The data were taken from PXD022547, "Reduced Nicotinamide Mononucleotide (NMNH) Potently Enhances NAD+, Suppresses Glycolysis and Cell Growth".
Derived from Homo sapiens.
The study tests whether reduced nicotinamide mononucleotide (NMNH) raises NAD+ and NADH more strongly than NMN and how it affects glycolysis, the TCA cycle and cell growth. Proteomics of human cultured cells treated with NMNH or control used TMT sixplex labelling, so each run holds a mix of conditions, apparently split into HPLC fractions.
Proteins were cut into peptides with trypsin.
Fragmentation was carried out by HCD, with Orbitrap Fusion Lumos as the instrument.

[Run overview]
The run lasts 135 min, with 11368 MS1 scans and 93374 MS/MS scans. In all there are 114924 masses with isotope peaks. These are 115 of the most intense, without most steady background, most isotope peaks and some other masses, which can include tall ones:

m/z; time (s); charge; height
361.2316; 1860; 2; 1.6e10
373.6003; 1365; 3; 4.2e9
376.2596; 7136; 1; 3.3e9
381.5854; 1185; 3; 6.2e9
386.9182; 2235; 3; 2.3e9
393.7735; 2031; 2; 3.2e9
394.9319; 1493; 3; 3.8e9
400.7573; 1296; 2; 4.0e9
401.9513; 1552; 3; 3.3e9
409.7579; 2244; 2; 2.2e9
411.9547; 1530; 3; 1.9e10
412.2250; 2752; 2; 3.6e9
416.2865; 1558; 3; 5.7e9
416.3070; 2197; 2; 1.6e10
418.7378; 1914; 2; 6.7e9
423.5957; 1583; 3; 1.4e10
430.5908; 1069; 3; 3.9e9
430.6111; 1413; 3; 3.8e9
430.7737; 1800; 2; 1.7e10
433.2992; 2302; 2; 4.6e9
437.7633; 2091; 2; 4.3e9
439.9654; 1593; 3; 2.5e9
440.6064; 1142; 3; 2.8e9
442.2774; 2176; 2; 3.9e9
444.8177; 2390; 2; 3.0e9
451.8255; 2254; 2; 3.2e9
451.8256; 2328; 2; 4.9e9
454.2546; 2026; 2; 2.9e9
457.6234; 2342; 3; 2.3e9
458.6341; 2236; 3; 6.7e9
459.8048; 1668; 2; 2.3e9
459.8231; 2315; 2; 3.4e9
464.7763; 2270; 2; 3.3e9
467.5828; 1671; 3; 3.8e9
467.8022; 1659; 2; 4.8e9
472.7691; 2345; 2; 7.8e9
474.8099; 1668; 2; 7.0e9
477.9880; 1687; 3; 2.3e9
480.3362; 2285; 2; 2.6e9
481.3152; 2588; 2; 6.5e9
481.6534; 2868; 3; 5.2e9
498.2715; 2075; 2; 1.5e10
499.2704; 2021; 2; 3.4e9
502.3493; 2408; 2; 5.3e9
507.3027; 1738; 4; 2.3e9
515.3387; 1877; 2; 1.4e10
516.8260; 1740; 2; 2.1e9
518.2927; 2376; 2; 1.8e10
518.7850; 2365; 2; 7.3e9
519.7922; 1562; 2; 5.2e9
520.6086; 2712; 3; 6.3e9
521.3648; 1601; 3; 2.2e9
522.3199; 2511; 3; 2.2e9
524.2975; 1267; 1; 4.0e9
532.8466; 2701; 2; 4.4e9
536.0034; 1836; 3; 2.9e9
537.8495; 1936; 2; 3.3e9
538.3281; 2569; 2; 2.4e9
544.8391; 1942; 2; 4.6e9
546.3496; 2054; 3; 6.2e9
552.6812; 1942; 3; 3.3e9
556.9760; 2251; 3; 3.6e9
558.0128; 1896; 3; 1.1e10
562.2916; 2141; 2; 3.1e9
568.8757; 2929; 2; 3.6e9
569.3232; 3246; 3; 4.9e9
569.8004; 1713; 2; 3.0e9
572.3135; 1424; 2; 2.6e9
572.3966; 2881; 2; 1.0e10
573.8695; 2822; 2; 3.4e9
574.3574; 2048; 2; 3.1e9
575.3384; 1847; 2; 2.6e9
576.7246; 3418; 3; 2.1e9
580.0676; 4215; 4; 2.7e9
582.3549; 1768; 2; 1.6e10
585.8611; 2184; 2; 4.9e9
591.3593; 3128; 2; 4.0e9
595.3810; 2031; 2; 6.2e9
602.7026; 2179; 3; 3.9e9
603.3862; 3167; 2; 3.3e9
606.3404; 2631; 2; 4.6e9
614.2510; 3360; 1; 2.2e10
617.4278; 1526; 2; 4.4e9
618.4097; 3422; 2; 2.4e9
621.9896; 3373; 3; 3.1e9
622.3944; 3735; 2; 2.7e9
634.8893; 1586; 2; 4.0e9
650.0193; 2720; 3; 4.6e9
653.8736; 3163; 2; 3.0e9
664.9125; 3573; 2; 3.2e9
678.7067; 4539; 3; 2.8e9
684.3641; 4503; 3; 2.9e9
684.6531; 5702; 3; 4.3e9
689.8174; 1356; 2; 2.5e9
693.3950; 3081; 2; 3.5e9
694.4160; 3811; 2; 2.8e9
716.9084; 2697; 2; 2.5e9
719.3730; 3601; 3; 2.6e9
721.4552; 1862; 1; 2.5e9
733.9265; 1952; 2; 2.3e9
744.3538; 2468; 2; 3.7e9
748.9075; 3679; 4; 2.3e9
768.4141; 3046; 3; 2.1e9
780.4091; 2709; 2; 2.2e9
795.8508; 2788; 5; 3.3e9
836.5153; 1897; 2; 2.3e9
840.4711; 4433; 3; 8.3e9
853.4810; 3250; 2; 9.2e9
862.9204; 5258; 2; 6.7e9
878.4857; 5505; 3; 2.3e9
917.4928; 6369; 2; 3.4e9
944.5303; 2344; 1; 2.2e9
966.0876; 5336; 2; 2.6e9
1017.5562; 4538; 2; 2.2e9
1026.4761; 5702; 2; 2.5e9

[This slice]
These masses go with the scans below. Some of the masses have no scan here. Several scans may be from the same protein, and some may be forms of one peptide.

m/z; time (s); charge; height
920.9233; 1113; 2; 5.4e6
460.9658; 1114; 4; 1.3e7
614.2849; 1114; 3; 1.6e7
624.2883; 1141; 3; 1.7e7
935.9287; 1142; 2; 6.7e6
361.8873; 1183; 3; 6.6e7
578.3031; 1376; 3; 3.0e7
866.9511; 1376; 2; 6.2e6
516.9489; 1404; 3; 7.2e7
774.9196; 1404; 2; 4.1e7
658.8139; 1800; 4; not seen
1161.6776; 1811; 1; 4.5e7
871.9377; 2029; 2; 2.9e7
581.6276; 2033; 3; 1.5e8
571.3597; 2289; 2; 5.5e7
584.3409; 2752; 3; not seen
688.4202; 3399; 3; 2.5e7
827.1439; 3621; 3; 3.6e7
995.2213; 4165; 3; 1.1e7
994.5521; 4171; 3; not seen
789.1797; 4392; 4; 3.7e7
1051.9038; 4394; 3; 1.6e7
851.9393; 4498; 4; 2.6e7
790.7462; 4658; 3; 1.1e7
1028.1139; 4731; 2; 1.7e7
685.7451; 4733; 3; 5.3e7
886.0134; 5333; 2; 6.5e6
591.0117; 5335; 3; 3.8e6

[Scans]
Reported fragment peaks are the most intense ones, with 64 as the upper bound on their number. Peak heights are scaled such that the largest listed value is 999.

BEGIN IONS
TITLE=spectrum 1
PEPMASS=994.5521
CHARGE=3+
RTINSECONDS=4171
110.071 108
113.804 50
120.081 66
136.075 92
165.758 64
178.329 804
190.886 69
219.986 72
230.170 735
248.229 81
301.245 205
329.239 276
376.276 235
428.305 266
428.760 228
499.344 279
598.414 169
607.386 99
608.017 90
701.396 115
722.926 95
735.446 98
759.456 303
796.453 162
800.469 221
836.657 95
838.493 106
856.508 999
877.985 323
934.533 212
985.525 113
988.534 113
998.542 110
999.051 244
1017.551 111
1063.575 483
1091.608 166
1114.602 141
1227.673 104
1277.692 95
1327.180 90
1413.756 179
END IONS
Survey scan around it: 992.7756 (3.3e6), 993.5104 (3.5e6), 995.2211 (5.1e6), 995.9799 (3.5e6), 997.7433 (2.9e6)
Interpreted peaks:
ion	m/z
y1 +K[+229.1629]	376.276
y5	759.456
y6 +P	856.508
y6^2	428.760
y8 +EE	1114.602
y9 +L	1227.673
y13^2	998.542
y15^2 +GE	1091.608
y19^2	1277.692
b1 +[+229.1629]-V	329.239
b2 +V	428.305
b3 +A	499.344
b4 +V	598.414
b6 +SD	800.469
b10^2	722.926
b11^2 +F	796.453
b12^2 +Y	877.985
b13^2 +L	934.533
b14^2 +E	999.051
b15^2 +E	1063.575
y6-18	838.493
a1	301.245
precursor-18^3	988.534
Imm-F	120.081
Imm-Y	136.075
tag ion	230.170
Rank 1: [+229.1629]-VVAVSDGETK[+229.1629]FYLEEPPGTQK[+229.1629] (99%)
From: 5'-3' exoribonuclease 1 (XRN1, Q8IZH2)

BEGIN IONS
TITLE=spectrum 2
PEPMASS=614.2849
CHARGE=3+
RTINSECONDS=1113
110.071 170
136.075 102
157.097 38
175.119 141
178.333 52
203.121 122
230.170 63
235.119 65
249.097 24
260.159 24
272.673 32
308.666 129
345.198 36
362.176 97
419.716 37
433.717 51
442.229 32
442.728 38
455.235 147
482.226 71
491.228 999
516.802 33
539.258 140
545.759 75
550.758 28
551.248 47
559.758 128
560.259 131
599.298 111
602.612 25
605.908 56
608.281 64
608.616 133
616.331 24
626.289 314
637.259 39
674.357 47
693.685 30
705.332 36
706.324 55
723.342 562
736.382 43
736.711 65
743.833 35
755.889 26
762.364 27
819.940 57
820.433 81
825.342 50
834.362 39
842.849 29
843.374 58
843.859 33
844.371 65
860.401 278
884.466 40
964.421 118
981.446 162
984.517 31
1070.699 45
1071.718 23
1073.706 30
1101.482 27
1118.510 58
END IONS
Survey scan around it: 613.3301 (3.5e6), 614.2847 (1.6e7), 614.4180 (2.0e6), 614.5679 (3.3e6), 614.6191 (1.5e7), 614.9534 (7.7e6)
Interpreted peaks:
ion	m/z
y1 +R	175.119
y5	539.258
y6 +S	626.289
y7 +P	723.342
y7^2	362.176
y8 +H	860.401
b1 +[+229.1629]-D	345.198
b3 +RD	616.331
b3^2	308.666
b5^2 +YS	433.717
b6 +D	981.446
b6^2	491.228
b7 +H	1118.510
b7^2	559.758
b8^2 +P	608.281
y7-18	705.332
y7-17	706.324
y8-17	843.374
b3-17	599.298
b4-17	762.364
b6-17	964.421
b7-17	1101.482
b7-18^2	550.758
b7-17^2	551.248
b12-17^2	743.833
precursor-17^3	608.616
int(HP)	235.119
Imm-H	110.071
Imm-Y	136.075
tag ion	230.170
b7^2 iso1	560.259
Rank 1: [+229.1629]-DRDYSDHPSGGSYR (99%)
From: RNA-binding motif protein, X chromosome (RBMX, P38159) (or a close relative)

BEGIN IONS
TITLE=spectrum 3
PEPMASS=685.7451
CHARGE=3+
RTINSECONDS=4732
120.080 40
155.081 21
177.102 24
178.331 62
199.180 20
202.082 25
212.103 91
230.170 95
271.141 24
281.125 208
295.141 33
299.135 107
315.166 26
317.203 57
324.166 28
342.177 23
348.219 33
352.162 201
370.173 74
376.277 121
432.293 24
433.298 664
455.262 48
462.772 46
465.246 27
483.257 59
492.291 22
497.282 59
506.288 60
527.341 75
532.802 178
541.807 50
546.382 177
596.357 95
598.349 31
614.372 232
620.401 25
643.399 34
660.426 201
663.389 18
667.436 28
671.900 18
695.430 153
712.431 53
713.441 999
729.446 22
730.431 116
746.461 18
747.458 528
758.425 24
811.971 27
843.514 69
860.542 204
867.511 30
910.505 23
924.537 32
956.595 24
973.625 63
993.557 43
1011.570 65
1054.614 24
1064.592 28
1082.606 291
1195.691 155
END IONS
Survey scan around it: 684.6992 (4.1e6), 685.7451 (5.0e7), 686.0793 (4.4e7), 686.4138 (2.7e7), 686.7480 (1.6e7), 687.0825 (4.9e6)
Interpreted peaks:
ion	m/z
y1 +K[+229.1629]	376.277
y2 +G	433.298
y3 +L	546.382
y4 +N	660.426
y5 +S	747.458
y6 +I	860.542
y7 +L	973.625
y12^2	671.900
b1 +[+229.1629]-S	317.203
b3 +PI	527.341
b4 +S	614.372
b5 +V	713.441
b7 +PG	867.511
b8 +G	924.537
b9 +S	1011.570
b10 +A	1082.606
b11 +L	1195.691
y4-17	643.399
y5-18	729.446
y5-17	730.431
y6-17	843.514
y7-17	956.595
y12-17^2	663.389
y13-18^2	712.431
b4-18	596.357
b5-18	695.430
b9-18	993.557
b10-18	1064.592
a10	1054.614
int(PG)	155.081
int(SN)	202.082
int(PGG)	212.103
int(PGGS)	299.135
int(ISN)	315.166
int(PGGSA)	370.173
int(PGGSAL)	483.257
tag ion	230.170
Rank 1: [+229.1629]-SPISVPGGSALISNLGK[+229.1629] (99%)
From: Host cell factor 1 (HCFC1, P51610)

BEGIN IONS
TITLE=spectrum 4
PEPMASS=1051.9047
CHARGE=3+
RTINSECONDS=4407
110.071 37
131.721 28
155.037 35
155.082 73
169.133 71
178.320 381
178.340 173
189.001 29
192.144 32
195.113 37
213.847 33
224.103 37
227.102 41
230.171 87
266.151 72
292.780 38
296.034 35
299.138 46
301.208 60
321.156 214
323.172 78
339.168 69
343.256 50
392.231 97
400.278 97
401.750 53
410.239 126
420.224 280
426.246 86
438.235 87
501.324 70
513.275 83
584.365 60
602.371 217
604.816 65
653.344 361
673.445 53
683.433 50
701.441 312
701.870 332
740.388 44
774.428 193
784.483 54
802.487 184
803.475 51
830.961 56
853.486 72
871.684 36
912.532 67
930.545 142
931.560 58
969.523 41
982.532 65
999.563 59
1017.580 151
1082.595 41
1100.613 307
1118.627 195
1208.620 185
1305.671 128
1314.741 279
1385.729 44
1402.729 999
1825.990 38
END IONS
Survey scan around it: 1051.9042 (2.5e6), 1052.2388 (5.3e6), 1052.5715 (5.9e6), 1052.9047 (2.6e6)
Interpreted peaks:
ion	m/z
y4	426.246
y5 +S	513.275
y8 +LQV	853.486
y9 +E	982.532
y11 +PE	1208.620
y11^2	604.816
y12 +P	1305.671
y12^2	653.344
y13 +P	1402.729
y13^2	701.870
b1 +[+229.1629]-A	301.208
b2 +V	400.278
b3 +T	501.324
b4 +T	602.371
b5 +V	701.441
b6 +T	802.487
b7 +Q	930.545
b8 +S	1017.580
b9 +T	1118.627
b11 +PV	1314.741
b4-18	584.365
b5-18	683.433
b6-18	784.483
b7-18	912.532
b8-18	999.563
b9-18	1100.613
a5	673.445
int(PG)	155.082
int(PP)	195.113
int(PE)	227.102
int(PGPS)	339.168
int(PGPSV)	438.235
tag ion	230.171
Rank 1: [+229.1629]-AVTTVTQSTPVPGPSVPPPEELQVSPGPR (99%)
From: Host cell factor 1 (HCFC1, P51610)

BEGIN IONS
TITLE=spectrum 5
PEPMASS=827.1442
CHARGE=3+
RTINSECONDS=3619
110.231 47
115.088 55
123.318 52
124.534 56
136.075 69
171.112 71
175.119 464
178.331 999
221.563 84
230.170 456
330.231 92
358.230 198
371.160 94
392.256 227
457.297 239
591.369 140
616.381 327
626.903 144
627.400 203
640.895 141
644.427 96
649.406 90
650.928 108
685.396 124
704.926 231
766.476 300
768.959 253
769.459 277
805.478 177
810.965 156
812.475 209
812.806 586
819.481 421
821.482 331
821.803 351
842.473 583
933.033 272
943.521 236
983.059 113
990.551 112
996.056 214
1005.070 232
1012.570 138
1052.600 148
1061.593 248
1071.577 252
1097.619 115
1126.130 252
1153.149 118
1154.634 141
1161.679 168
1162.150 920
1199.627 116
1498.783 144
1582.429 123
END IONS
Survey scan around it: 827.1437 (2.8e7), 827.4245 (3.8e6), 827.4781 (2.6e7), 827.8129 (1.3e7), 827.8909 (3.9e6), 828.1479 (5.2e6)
Interpreted peaks:
ion	m/z
y1 +R	175.119
y6	616.381
y8 +PE	842.473
y9 +T	943.521
y10 +Q	1071.577
y11 +Q	1199.627
y20^2	1061.593
b2 +[+229.1629]-GA	358.230
b3 +V	457.297
b5 +LG	627.400
b6^2 +R	392.256
b10^2	591.369
b11^2 +V	640.895
b12^2 +Q	704.926
b13^2 +Q	768.959
b14^2 +T	819.481
b21^2	1153.149
b6-17	766.476
b14-17^2	810.965
b18-17^2	996.056
b19-17^2	1052.600
a2	330.231
precursor-17^3	821.482
int(AV)	171.112
tag ion	230.170
b13^2 iso1	769.459
Rank 1: [+229.1629]-GAVLGRPTLSVQQTPEGSLLAR (99%)
From: Receptor-type tyrosine-protein phosphatase S (PTPRS, Q13332)

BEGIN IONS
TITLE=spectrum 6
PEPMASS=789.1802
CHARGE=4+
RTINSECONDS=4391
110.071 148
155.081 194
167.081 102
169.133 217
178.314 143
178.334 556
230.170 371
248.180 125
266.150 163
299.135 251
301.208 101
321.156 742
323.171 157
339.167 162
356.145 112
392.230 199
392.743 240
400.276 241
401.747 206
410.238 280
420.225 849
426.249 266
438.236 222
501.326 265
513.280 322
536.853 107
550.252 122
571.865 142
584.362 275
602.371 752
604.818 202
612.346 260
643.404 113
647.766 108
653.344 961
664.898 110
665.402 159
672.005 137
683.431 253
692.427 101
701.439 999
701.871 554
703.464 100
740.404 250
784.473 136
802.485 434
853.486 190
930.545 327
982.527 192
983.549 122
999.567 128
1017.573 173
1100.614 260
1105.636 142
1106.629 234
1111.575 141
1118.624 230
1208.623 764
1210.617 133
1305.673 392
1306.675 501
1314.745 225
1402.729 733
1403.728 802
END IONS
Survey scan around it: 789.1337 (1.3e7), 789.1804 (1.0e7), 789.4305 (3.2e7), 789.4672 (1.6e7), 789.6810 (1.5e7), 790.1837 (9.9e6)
The same neutral mass as scan 4, in a different charge state and at about the same time. The peaks in common include that scan's y8, y9, y11, y11^2, y12, y12^2, y13 and y13^2.
Interpreted peaks:
ion	m/z
y4	426.249
y5 +S	513.280
y6 +V	612.346
y7 +Q	740.404
y8 +L	853.486
y9 +E	982.527
y10 +E	1111.575
y11 +P	1208.623
y11^2	604.818
y12 +P	1305.673
y12^2	653.344
y13 +P	1402.729
y13^2	701.871
b1 +[+229.1629]-A	301.208
b2 +V	400.276
b3 +T	501.326
b4 +T	602.371
b5 +V	701.439
b6 +T	802.485
b7 +Q	930.545
b8 +S	1017.573
b9 +T	1118.624
b11 +PV	1314.745
b4-18	584.362
b5-18	683.431
b6-18	784.473
b8-18	999.567
b9-18	1100.614
int(PG)	155.081
int(PGPS)	339.167
int(PEE)	356.145
int(PGPSV)	438.236
int(PPPEE)	550.252
tag ion	230.170
y12 iso1	1306.675
y13 iso1	1403.728
Rank 1: [+229.1629]-AVTTVTQSTPVPGPSVPPPEELQVSPGPR (99%)
From: Host cell factor 1 (HCFC1, P51610)

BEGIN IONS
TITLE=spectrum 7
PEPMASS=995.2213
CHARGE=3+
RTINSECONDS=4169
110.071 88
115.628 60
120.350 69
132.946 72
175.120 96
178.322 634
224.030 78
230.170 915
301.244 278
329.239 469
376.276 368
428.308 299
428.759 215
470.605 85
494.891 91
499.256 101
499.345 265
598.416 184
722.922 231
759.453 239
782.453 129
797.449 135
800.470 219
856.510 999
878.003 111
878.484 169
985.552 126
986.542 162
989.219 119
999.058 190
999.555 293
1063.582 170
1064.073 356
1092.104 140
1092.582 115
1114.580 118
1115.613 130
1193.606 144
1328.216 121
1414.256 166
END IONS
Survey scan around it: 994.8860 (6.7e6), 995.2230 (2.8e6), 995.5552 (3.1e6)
Interpreted peaks:
ion	m/z
y1 +K[+229.1629]	376.276
y5	759.453
y6 +P	856.510
y6^2	428.759
y7 +E	985.552
y8 +E	1114.580
b1 +[+229.1629]-V	329.239
b2 +V	428.308
b3 +A	499.345
b4 +V	598.416
b6 +SD	800.470
b8 +GE	986.542
b10^2 +TK[+229.1629]	722.922
b12^2 +FY	878.003
b14^2 +LE	999.058
b15^2 +E	1063.582
b6-18	782.453
a1	301.244
tag ion	230.170
b14^2 iso1	999.555
Rank 1: [+229.1629]-VVAVSDGETK[+229.1629]FYLEEPPGTQK[+229.1629] as its M+2 isotope (99%)
From: 5'-3' exoribonuclease 1 (XRN1, Q8IZH2)

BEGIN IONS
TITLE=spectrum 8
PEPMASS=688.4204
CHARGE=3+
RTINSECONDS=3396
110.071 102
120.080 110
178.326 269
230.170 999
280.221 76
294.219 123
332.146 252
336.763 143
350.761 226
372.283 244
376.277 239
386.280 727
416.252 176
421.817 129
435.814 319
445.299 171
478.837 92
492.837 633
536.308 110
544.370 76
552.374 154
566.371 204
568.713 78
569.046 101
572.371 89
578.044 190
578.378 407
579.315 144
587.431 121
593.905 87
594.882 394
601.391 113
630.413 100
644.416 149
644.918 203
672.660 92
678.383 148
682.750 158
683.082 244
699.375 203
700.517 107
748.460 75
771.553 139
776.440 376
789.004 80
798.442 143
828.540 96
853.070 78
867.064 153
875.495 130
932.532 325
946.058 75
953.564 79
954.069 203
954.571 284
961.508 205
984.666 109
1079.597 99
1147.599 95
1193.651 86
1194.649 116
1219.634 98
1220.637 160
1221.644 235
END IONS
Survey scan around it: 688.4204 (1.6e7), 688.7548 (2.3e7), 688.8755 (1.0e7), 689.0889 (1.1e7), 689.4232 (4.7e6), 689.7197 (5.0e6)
Interpreted peaks:
ion	m/z
y3 +PSE	332.146
y5 +SK[+229.1629]	776.440
y7 +GV	932.532
y8 +F	1079.597
y9 +N	1193.651
b1 +[+229.1629]-K[+229.1629]	587.431
b1^2	294.219
b2 +L	700.517
b2^2	350.761
b3 +A	771.553
b3^2	386.280
b4^2 +V	435.814
b5 +N	984.666
b5^2	492.837
b6^2 +F	566.371
b7^2 +G	594.882
b8^2 +V	644.416
precursor-17^3	682.750
int(VSK[+229.1629])	544.370
int(GVSK[+229.1629])	601.391
Imm-F	120.080
tag ion	230.170
b8^2 iso1	644.918
precursor-17^3 iso1	683.082
y9 iso1	1194.649
Rank 1: [+229.1629]-K[+229.1629]LAVNFGVSK[+229.1629]PSE (99%)
From: 5'-3' exoribonuclease 1 (XRN1, Q8IZH2)

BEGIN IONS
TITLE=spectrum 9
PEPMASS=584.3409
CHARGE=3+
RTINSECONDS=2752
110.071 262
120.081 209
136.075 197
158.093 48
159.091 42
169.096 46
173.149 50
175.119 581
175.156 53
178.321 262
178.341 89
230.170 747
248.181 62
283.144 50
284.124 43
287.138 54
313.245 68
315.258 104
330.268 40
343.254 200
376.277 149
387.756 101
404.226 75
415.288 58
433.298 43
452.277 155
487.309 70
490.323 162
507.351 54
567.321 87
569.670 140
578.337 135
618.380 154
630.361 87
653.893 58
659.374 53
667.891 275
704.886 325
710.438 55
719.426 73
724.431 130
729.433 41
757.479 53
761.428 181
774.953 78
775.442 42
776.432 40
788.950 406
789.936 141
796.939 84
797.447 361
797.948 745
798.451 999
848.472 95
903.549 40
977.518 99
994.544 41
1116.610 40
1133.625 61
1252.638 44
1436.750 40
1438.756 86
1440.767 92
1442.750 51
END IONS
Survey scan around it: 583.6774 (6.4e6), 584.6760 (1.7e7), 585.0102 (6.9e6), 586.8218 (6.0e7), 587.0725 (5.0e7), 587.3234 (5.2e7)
Interpreted peaks:
ion	m/z
y1 +R	175.119
y4^2 +K[+229.1629]IE	387.756
y5 +E	903.549
y5^2	452.277
y7 +TE	1133.625
y7^2	567.321
y9^2 +FQ	704.886
b1 +[+229.1629]-L	343.254
b2 +F	490.323
b3 +Q	618.380
b4 +T	719.426
b5 +E	848.472
b6 +E	977.518
b7^2 +K[+229.1629]	667.891
b8^2 +I	724.431
b9^2 +E	788.950
y1-17	158.093
y2-17	287.138
y4-17	757.479
y7-17	1116.610
b7-17^2	659.374
a1	315.258
precursor-18^3	578.337
int(EEK[+229.1629]I)	729.433
Imm-F	120.081
tag ion	230.170
Rank 1: [+229.1629]-LFQTEEK[+229.1629]IER (99%)
From: Zinc finger CCCH-type with G patch domain-containing protein (ZGPAT, Q8N5A5)

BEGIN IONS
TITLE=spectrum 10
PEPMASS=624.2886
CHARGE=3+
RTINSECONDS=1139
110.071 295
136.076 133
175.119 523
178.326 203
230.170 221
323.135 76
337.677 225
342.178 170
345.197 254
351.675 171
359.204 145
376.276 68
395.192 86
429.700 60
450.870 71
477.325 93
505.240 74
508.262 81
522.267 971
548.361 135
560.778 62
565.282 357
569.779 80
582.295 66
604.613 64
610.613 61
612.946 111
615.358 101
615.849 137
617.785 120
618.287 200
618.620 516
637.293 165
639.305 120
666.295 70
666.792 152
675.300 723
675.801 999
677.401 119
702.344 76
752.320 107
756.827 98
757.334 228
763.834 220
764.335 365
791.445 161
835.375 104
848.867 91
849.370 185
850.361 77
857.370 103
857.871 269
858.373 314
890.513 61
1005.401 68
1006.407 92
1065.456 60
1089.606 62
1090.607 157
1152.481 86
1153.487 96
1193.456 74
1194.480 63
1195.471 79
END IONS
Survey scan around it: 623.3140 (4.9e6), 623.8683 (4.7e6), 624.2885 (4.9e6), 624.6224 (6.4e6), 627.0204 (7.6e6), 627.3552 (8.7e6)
Interpreted peaks:
ion	m/z
y1 +R	175.119
y3 +PS	359.204
y4 +Y	522.267
y5 +D	637.293
y6 +D	752.320
y13^2	763.834
b1 +[+229.1629]-D	345.197
b2 +Y	508.262
b3 +G	565.282
b4 +H	702.344
b4^2	351.675
b5^2 +S	395.192
b9^2	617.785
b10^2 +D	675.300
b11^2 +Y	756.827
b13^2 +PS	848.867
y3-17	342.178
y4-17	505.240
y9-17	1065.456
y10-17	1152.481
b6-18^2	429.700
b10-18^2	666.295
b10-17^2	666.792
precursor-18^3	618.287
precursor-17^3	618.620
Imm-H	110.071
Imm-Y	136.076
tag ion	230.170
b10^2 iso1	675.801
y13^2 iso1	764.335
b13^2 iso1	849.370
y10-17 iso1	1153.487
Rank 1: [+229.1629]-DYGHSSSRDDYPSR (99%)
From: RNA-binding motif protein, X chromosome (RBMX, P38159) (or a close relative)

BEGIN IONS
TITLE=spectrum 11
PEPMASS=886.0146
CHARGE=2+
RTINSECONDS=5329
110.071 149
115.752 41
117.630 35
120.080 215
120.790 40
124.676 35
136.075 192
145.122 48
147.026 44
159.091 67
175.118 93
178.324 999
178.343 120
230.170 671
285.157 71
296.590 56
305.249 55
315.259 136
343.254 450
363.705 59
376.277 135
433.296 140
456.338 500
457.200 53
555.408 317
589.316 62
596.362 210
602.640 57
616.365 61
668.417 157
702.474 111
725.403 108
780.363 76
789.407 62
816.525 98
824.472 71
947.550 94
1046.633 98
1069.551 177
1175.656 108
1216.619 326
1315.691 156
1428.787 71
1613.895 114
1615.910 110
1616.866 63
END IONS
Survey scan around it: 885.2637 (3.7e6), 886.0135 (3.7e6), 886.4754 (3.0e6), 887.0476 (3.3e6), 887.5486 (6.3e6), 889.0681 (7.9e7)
Interpreted peaks:
ion	m/z
y1 +K[+229.1629]	376.277
y2 +G	433.296
y3 +Y	596.362
y4 +E	725.403
y5 +V	824.472
y8 +GGM	1069.551
y9 +F	1216.619
y10 +V	1315.691
y11 +L	1428.787
b1 +[+229.1629]-L	343.254
b2 +L	456.338
b3 +V	555.408
b4 +F	702.474
b6 +GG	816.525
b7 +M	947.550
b8 +V	1046.633
b9 +E	1175.656
a1	315.259
Imm-F	120.080
Imm-Y	136.075
tag ion	230.170
Rank 1: [+229.1629]-LLVFGGMVEYGK[+229.1629] (99%)
From: Host cell factor 1 (HCFC1, P51610)

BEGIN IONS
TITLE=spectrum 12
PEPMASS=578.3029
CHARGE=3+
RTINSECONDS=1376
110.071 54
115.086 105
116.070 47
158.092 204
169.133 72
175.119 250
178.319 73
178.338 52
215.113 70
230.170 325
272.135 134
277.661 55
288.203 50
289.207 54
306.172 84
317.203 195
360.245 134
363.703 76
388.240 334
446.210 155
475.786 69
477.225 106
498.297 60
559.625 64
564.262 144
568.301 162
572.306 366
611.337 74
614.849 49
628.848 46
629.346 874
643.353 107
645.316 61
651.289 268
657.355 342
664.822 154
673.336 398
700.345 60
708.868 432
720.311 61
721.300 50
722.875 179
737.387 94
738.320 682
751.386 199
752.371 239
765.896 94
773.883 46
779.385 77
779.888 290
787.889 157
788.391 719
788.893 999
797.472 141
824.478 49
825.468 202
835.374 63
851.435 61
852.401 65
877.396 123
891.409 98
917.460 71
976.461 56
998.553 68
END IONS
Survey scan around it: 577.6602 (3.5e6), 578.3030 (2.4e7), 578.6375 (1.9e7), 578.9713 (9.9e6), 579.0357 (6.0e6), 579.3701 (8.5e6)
Interpreted peaks:
ion	m/z
y1 +R	175.119
y5	477.225
y6 +S	564.262
y7 +S	651.289
y8 +S	738.320
y14^2	673.336
b1 +[+229.1629]-S	317.203
b2 +A	388.240
b5 +PSG	629.346
b7 +PV	825.468
b8^2 +R[+14.0157]	498.297
b11^2 +SSS	628.848
b12^2 +G	657.355
b13^2 +M	722.875
b14^2 +G	751.386
y1-17	158.092
y2-17	215.113
y3-17	272.135
y8-18	720.311
y8-17	721.300
y9-17	891.409
y9-17^2	446.210
y14-17^2	664.822
y15-17^2	700.345
b5-18	611.337
a1	289.207
a2	360.245
a7	797.472
precursor-18^3	572.306
tag ion	230.170
Rank 1: [+229.1629]-SAPSGPVR[+14.0157]SSSGMGGR (90%)
From: RNA-binding motif protein, X chromosome (RBMX, P38159)

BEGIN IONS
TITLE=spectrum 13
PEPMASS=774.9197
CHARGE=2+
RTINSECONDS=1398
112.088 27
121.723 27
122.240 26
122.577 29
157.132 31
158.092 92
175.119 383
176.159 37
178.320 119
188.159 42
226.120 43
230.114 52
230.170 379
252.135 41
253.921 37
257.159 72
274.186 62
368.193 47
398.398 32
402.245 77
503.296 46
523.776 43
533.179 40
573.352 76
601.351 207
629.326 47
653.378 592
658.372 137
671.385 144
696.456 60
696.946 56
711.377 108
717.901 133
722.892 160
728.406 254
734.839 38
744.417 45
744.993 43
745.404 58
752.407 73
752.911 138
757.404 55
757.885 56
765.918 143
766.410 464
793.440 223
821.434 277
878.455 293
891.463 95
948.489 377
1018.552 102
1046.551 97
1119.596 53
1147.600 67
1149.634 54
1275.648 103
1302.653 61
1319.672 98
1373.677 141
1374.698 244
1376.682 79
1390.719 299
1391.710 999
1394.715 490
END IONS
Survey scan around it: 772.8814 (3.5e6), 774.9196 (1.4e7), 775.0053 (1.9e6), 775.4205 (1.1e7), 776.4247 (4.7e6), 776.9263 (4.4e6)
Interpreted peaks:
ion	m/z
y1 +R	175.119
y2 +V	274.186
y3 +Q	402.245
y4 +T	503.296
y6 +PA	671.385
y7 +G	728.406
y8 +Y	891.463
y9 +G	948.489
y10^2 +K[+229.1629]	653.378
y11^2 +E	717.901
b3 +NEK[+229.1629]	601.351
b4 +G	658.372
b5 +Y	821.434
b6 +G	878.455
b8 +PA	1046.551
b8^2	523.776
b9 +T	1147.600
b10 +Q	1275.648
y1-17	158.092
y2-17	257.159
y7-17	711.377
b10-18^2	629.326
a3	573.352
a5	793.440
a8	1018.552
a9	1119.596
precursor-18^2	765.918
precursor-17^2	766.410
int(GPA)	226.120
int(TQ)	230.114
Imm-R-17	112.088
tag ion	230.170
Rank 1: NEK[+229.1629]GYGPATQVR (99%)
From: Host cell factor 1 (HCFC1, P51610) (or a close relative)

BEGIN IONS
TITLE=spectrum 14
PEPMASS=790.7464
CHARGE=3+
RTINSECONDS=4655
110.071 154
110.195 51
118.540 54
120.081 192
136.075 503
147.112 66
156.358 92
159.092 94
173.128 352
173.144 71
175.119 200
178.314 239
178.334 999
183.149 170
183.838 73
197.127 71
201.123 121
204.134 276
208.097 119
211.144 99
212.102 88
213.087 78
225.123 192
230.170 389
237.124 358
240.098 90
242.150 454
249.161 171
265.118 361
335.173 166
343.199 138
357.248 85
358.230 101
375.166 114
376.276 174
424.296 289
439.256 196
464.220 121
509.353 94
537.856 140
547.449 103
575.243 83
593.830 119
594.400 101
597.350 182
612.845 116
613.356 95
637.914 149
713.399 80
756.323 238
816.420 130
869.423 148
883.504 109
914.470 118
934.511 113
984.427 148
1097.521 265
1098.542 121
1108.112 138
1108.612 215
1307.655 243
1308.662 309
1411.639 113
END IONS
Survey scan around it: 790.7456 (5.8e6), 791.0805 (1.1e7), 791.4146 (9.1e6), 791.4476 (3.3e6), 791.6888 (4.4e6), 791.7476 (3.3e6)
Interpreted peaks: -
Rank 1: not identified

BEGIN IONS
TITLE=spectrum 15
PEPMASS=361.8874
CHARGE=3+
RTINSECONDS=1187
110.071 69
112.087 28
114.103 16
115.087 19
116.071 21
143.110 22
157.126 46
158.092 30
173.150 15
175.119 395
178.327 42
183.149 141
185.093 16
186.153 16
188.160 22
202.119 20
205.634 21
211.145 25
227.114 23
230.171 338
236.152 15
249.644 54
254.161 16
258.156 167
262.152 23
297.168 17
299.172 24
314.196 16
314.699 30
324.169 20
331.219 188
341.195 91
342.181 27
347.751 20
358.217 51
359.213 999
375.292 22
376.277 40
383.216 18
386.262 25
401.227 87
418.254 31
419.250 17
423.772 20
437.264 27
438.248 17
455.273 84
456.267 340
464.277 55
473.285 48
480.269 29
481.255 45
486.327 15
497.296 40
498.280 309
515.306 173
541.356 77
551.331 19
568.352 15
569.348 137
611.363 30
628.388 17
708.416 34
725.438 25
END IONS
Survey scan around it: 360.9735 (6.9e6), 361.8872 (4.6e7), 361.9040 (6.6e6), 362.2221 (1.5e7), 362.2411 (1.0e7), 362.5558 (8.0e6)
Interpreted peaks:
ion	m/z
y1 +R	175.119
y2 +R	331.219
y3 +S	418.254
y4 +P	515.306
y4^2	258.156
y5 +L	628.388
y5^2	314.699
y6 +P	725.438
b1 +[+229.1629]-E	359.213
b2 +P	456.267
b3 +L	569.348
b6^2 +PSR	455.273
y1-17	158.092
y2-17	314.196
y3-17	401.227
y4-18	497.296
y4-17	498.280
y4-17^2	249.644
y5-17	611.363
y6-17	708.416
a3	541.356
int(PL-28)	183.149
int(PS)	185.093
int(PL)	211.145
int(PSR)	341.195
int(PLPSR)	551.331
Imm-R-17	112.087
tag ion	230.171
Rank 1: [+229.1629]-EPLPSRR (99%)
From: RNA-binding motif protein, X chromosome (RBMX, P38159) (or a close relative)

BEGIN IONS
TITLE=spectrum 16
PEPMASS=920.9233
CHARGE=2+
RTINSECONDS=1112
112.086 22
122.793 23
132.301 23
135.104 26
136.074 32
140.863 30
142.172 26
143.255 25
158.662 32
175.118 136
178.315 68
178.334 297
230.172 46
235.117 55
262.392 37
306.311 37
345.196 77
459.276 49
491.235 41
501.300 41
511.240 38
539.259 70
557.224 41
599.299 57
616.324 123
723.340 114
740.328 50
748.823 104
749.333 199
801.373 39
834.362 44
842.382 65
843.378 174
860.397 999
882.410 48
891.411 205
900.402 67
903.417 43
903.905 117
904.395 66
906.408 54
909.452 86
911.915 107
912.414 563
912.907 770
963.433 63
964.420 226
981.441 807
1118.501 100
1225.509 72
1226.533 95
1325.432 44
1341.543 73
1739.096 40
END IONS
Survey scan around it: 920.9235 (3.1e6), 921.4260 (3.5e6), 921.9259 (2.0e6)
The same neutral mass as scan 2, in a different charge state and at about the same time. Shared peaks include scan 2's b1, b3, b6, b7, y1, y5, y7 and y8.
Interpreted peaks:
ion	m/z
y1 +R	175.118
y5	539.259
y7 +PS	723.340
y8 +H	860.397
y11 +YSD	1225.509
y13^2 +RD	748.823
b1 +[+229.1629]-D	345.196
b2 +R	501.300
b3 +D	616.324
b6 +YSD	981.441
b7 +H	1118.501
y8-18	842.382
y8-17	843.378
b3-17	599.299
b6-18	963.433
b6-17	964.420
precursor-18^2	911.915
precursor-17^2	912.414
int(HP)	235.117
Imm-R-17	112.086
Imm-Y	136.074
Rank 1: [+229.1629]-DRDYSDHPSGGSYR (99%)
From: RNA-binding motif protein, X chromosome (RBMX, P38159) (or a close relative)

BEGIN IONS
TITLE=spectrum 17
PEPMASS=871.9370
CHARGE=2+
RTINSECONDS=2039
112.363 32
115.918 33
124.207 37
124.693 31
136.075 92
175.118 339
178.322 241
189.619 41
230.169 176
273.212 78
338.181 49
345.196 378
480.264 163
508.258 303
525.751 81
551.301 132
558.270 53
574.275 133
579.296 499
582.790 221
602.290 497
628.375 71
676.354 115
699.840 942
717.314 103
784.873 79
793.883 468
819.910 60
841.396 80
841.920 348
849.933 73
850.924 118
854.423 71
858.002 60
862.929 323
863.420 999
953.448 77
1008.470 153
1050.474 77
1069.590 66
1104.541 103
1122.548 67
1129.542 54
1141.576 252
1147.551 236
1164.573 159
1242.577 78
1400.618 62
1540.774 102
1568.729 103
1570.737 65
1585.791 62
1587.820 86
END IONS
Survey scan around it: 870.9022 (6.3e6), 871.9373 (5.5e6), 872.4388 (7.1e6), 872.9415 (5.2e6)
Interpreted peaks:
ion	m/z
y1 +R	175.118
y2 +Y	338.181
y4 +YT	602.290
y5 +D	717.314
y9	1164.573
y9^2	582.790
y11^2 +YA	699.840
b1 +[+229.1629]-D	345.196
b2 +Y	508.258
b3 +A	579.296
b4 +P	676.354
b8	1141.576
b11^2 +YTY	784.873
y7-17	953.448
y8-17^2	525.751
y9-17	1147.551
y9-17^2	574.275
a2	480.264
a3	551.301
precursor-18^2	862.929
precursor-17^2	863.420
Imm-Y	136.075
tag ion	230.169
Rank 1: [+229.1629]-DYAPPPRDYTYR (99%)
From: RNA-binding motif protein, X chromosome (RBMX, P38159) (or a close relative)

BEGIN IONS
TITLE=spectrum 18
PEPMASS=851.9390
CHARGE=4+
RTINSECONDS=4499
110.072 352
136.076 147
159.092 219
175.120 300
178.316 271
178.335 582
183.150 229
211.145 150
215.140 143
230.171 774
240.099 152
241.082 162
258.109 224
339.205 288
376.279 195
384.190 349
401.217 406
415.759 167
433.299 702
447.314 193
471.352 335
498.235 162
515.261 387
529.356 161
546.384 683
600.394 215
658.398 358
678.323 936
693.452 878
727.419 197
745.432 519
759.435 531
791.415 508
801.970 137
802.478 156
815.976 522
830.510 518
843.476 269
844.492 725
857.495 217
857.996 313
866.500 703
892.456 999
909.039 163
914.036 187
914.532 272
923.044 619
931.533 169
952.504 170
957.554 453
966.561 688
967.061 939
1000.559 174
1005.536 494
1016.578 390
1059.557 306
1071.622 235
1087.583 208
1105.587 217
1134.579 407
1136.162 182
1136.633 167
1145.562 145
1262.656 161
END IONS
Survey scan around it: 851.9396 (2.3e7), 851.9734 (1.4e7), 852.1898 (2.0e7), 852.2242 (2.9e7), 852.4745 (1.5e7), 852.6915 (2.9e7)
Interpreted peaks:
ion	m/z
y1 +K[+229.1629]	376.279
y2 +G	433.299
y3 +L	546.384
y4 +F	693.452
y5 +H	830.510
y5^2	415.759
b19^2	1145.562
y3-17	529.356
Imm-H	110.072
Imm-W	159.092
tag ion	230.171
Rank 1: SLVESVSSSPNK[+229.1629]ESNEEEQVWHFLGK[+229.1629] (90%)
From: Inorganic pyrophosphatase 2, mitochondrial (PPA2, Q9H2U2)

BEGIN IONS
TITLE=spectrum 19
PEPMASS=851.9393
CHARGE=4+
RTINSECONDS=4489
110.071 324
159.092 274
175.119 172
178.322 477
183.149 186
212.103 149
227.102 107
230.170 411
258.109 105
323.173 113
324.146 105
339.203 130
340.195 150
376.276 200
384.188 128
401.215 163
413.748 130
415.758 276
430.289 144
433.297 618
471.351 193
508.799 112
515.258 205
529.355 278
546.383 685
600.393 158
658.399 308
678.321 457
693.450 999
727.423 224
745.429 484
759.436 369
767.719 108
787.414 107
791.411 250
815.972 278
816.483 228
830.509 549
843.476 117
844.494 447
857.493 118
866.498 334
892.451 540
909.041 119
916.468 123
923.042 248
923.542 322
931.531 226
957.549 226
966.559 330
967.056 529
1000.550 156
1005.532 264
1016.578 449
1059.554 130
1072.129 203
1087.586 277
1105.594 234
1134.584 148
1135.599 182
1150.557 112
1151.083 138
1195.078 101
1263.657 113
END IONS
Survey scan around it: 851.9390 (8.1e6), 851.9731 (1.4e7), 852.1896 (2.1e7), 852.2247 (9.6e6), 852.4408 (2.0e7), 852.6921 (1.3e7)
Same precursor as scan 18 and at about the same time. Shared peaks include that scan's y1, y2, y3, y4, y5 and y5^2.
Interpreted peaks:
ion	m/z
y1 +K[+229.1629]	376.276
y2 +G	433.297
y3 +L	546.383
y4 +F	693.450
y5 +H	830.509
y5^2	415.758
y6^2 +W	508.799
y13^2	916.468
b13^2	787.414
b20^2	1195.078
y3-17	529.355
Imm-H	110.071
Imm-W	159.092
tag ion	230.170
Rank 1: SLVESVSSSPNK[+229.1629]ESNEEEQVWHFLGK[+229.1629] (90%)
From: Inorganic pyrophosphatase 2, mitochondrial (PPA2, Q9H2U2)

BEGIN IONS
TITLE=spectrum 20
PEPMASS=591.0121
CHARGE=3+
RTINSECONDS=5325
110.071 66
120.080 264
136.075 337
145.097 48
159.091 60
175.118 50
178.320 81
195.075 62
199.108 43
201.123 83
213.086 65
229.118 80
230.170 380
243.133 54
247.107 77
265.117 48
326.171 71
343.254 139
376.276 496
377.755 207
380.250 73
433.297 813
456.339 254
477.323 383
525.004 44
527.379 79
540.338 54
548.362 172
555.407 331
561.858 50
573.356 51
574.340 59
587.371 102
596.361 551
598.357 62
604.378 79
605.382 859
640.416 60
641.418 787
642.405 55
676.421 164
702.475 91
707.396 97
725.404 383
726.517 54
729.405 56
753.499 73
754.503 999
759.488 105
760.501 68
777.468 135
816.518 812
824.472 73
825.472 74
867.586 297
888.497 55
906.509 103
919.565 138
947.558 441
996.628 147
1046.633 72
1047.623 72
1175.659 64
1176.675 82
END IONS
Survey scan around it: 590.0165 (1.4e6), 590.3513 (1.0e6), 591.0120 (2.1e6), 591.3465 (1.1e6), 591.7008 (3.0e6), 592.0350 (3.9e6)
Same neutral mass as scan 11, in a different charge state and at about the same time. Recurring here: that scan's b7, b8, b9, y1, y2, y3, y4 and y5.
Interpreted peaks:
ion	m/z
y1 +K[+229.1629]	376.276
y2 +G	433.297
y3 +Y	596.361
y4 +E	725.404
y5 +V	824.472
b1 +[+229.1629]-L	343.254
b2 +L	456.339
b3 +V	555.407
b4 +F	702.475
b6 +GG	816.518
b7 +M	947.558
b8 +V	1046.633
b9 +E	1175.659
y4-18	707.396
a7	919.565
int(VE-28)	201.123
int(VE)	229.118
Imm-F	120.080
Imm-Y	136.075
tag ion	230.170
y5 iso1	825.472
Rank 1: [+229.1629]-LLVFGGMVEYGK[+229.1629] (99%)
From: Host cell factor 1 (HCFC1, P51610)

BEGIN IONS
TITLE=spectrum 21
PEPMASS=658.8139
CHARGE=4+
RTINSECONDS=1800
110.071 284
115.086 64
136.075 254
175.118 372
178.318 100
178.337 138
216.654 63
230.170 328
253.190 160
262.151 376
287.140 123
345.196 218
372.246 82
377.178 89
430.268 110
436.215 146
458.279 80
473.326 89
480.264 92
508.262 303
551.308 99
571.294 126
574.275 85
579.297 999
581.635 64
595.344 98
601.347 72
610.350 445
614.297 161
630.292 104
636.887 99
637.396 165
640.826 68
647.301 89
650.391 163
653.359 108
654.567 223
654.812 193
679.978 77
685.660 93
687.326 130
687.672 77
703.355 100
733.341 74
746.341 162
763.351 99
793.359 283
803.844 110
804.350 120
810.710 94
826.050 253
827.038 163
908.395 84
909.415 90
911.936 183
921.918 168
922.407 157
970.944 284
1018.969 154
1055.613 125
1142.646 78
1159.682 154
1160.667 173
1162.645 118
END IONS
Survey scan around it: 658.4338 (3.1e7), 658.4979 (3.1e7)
Relative to scan 17, the neutral mass is about 889.37 Da heavier. Recurring here: scan 17's b1, b2, b3 and y1.
Interpreted peaks:
ion	m/z
y1 +R	175.118
y2 +S	262.151
y4 +SS	436.215
y5^2 +H	287.140
y6 +G	630.292
y7 +Y	793.359
y8 +D	908.395
y12^2	746.341
y13^2 +D	803.844
y19^3	763.351
b1 +[+229.1629]-D	345.196
b2 +Y	508.262
b3 +A	579.297
b8^2	571.294
b10^2 +YT	703.355
b15^3	687.326
y15-17^2	921.918
y17-17^2	1018.969
b13-17^2	911.936
a2	480.264
a3	551.308
Imm-H	110.071
Imm-Y	136.075
tag ion	230.170
y13^2 iso1	804.350
Rank 1: [+229.1629]-DYAPPPRDYTYRDYGHSSSR (99%)
From: RNA-binding motif protein, X chromosome (RBMX, P38159) (or a close relative)

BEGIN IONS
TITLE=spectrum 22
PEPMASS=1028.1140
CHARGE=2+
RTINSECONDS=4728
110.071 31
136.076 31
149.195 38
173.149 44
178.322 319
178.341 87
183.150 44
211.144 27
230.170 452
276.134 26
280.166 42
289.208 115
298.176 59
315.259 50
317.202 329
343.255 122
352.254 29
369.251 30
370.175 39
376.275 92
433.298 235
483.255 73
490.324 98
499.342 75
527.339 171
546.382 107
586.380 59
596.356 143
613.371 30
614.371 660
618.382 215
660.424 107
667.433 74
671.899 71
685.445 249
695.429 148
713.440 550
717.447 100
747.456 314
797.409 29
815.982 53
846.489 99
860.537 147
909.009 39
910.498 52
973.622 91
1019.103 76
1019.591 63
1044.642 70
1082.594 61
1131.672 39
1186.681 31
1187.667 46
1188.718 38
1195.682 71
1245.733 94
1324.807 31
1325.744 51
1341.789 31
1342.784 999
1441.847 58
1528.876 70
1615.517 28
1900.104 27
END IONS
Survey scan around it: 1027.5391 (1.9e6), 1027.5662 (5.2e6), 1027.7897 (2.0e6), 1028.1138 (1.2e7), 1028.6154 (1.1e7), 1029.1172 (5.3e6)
The same neutral mass as scan 3, at another charge and at about the same time. Recurring here: scan 3's y1, y2, y3, y4, y5, y6, y7 and y12^2.
Interpreted peaks:
ion	m/z
y1 +K[+229.1629]	376.275
y2 +G	433.298
y3 +L	546.382
y4 +N	660.424
y5 +S	747.456
y6 +I	860.537
y7 +L	973.622
y8 +A	1044.642
y9 +S	1131.672
y10 +G	1188.718
y11 +G	1245.733
y12 +P	1342.784
y12^2	671.899
y13 +V	1441.847
y14 +S	1528.876
b1 +[+229.1629]-S	317.202
b3 +PI	527.339
b4 +S	614.371
b5 +V	713.440
b10	1082.594
b11 +L	1195.682
y12-17	1325.744
b4-18	596.356
b5-18	695.429
a1	289.208
a3	499.342
a5	685.445
precursor-18^2	1019.103
precursor-17^2	1019.591
int(PI-28)	183.150
int(PI)	211.144
int(PIS-18)	280.166
int(PIS)	298.176
int(PGGSAL)	483.255
tag ion	230.170
Rank 1: [+229.1629]-SPISVPGGSALISNLGK[+229.1629] (99%)
From: Host cell factor 1 (HCFC1, P51610)

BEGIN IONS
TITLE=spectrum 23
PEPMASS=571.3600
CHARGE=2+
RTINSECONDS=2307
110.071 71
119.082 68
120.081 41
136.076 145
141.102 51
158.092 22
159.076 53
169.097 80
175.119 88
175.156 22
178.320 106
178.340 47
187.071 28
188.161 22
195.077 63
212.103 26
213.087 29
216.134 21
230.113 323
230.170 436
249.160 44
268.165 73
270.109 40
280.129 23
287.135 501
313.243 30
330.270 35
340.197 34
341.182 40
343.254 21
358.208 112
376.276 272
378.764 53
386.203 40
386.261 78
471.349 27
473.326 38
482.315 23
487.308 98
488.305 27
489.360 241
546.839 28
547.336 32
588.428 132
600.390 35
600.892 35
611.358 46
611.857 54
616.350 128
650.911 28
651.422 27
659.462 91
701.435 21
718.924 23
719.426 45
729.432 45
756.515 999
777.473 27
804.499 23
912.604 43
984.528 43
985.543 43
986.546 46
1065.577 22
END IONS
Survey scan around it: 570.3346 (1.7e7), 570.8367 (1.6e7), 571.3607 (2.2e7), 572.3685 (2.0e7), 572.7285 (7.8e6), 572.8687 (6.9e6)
Interpreted peaks:
ion	m/z
y1 +K[+229.1629]	376.276
y2 +L	489.360
y3 +V	588.428
y4 +A	659.462
y5 +P	756.515
y5^2	378.764
y7 +GV	912.604
b2 +TQ	230.113
b3 +G	287.135
b4 +V	386.203
y2-18	471.349
b2-18	212.103
b2-17	213.087
b3-17	270.109
a4	358.208
int(PA-28)	141.102
int(PA)	169.097
int(VPA)	268.165
tag ion	230.170
Rank 1: TQGVPAVLK[+229.1629] (99%)
From: Host cell factor 1 (HCFC1, P51610)

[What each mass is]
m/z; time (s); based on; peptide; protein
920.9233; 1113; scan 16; [+229.1629]-DRDYSDHPSGGSYR; RBMX (or a close relative)
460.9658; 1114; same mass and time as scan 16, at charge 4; [+229.1629]-DRDYSDHPSGGSYR; RBMX (or a close relative)
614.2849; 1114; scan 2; [+229.1629]-DRDYSDHPSGGSYR; RBMX (or a close relative)
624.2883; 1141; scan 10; [+229.1629]-DYGHSSSRDDYPSR; RBMX (or a close relative)
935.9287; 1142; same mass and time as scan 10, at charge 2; [+229.1629]-DYGHSSSRDDYPSR; RBMX (or a close relative)
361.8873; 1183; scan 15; [+229.1629]-EPLPSRR; RBMX (or a close relative)
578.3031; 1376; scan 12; [+229.1629]-SAPSGPVR[+14.0157]SSSGMGGR; RBMX
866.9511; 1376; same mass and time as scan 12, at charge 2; [+229.1629]-SAPSGPVR[+14.0157]SSSGMGGR; RBMX
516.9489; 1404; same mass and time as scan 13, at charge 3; NEK[+229.1629]GYGPATQVR; HCFC1 (or a close relative)
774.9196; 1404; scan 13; NEK[+229.1629]GYGPATQVR; HCFC1 (or a close relative)
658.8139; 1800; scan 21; [+229.1629]-DYAPPPRDYTYRDYGHSSSR; RBMX (or a close relative)
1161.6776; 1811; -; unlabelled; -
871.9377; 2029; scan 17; [+229.1629]-DYAPPPRDYTYR; RBMX (or a close relative)
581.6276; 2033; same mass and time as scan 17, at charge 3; [+229.1629]-DYAPPPRDYTYR; RBMX (or a close relative)
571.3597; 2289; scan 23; TQGVPAVLK[+229.1629]; HCFC1
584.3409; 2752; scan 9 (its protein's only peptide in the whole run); [+229.1629]-LFQTEEK[+229.1629]IER; ZGPAT (rests on one peptide)
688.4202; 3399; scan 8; [+229.1629]-K[+229.1629]LAVNFGVSK[+229.1629]PSE; XRN1
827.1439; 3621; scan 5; [+229.1629]-GAVLGRPTLSVQQTPEGSLLAR; PTPRS
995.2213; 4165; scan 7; [+229.1629]-VVAVSDGETK[+229.1629]FYLEEPPGTQK[+229.1629] as its M+2 isotope; XRN1
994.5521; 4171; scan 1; [+229.1629]-VVAVSDGETK[+229.1629]FYLEEPPGTQK[+229.1629]; XRN1
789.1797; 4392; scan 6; [+229.1629]-AVTTVTQSTPVPGPSVPPPEELQVSPGPR; HCFC1
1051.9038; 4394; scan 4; [+229.1629]-AVTTVTQSTPVPGPSVPPPEELQVSPGPR; HCFC1
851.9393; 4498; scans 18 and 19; SLVESVSSSPNK[+229.1629]ESNEEEQVWHFLGK[+229.1629]; PPA2
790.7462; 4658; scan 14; unlabelled; -
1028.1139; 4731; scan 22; [+229.1629]-SPISVPGGSALISNLGK[+229.1629]; HCFC1
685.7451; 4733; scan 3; [+229.1629]-SPISVPGGSALISNLGK[+229.1629]; HCFC1
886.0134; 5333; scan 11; [+229.1629]-LLVFGGMVEYGK[+229.1629]; HCFC1
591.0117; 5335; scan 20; [+229.1629]-LLVFGGMVEYGK[+229.1629]; HCFC1

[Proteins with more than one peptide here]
- Scans 1, 7 and 8: 2 peptides of 5'-3' exoribonuclease 1 (XRN1, Q8IZH2). These scans cover residues 727-747 and 1694-1706 of its 1706 residues.
- Scans 2, 10, 12, 15, 16, 17 and 21: 6 peptides of RNA-binding motif protein, X chromosome (RBMX, P38159). These scans cover residues 165-180, 197-203, 233-258 and 269-282 of its 391 residues. 5 of the peptides could also come from a close relative.
- Scans 3, 4, 6, 11, 13, 20, 22 and 23: 5 peptides of Host cell factor 1 (HCFC1, P51610). These scans cover residues 94-105, 480-488, 666-682, 1483-1511 and 1987-1998 of its 2035 residues. 1 of the peptides could also come from a close relative.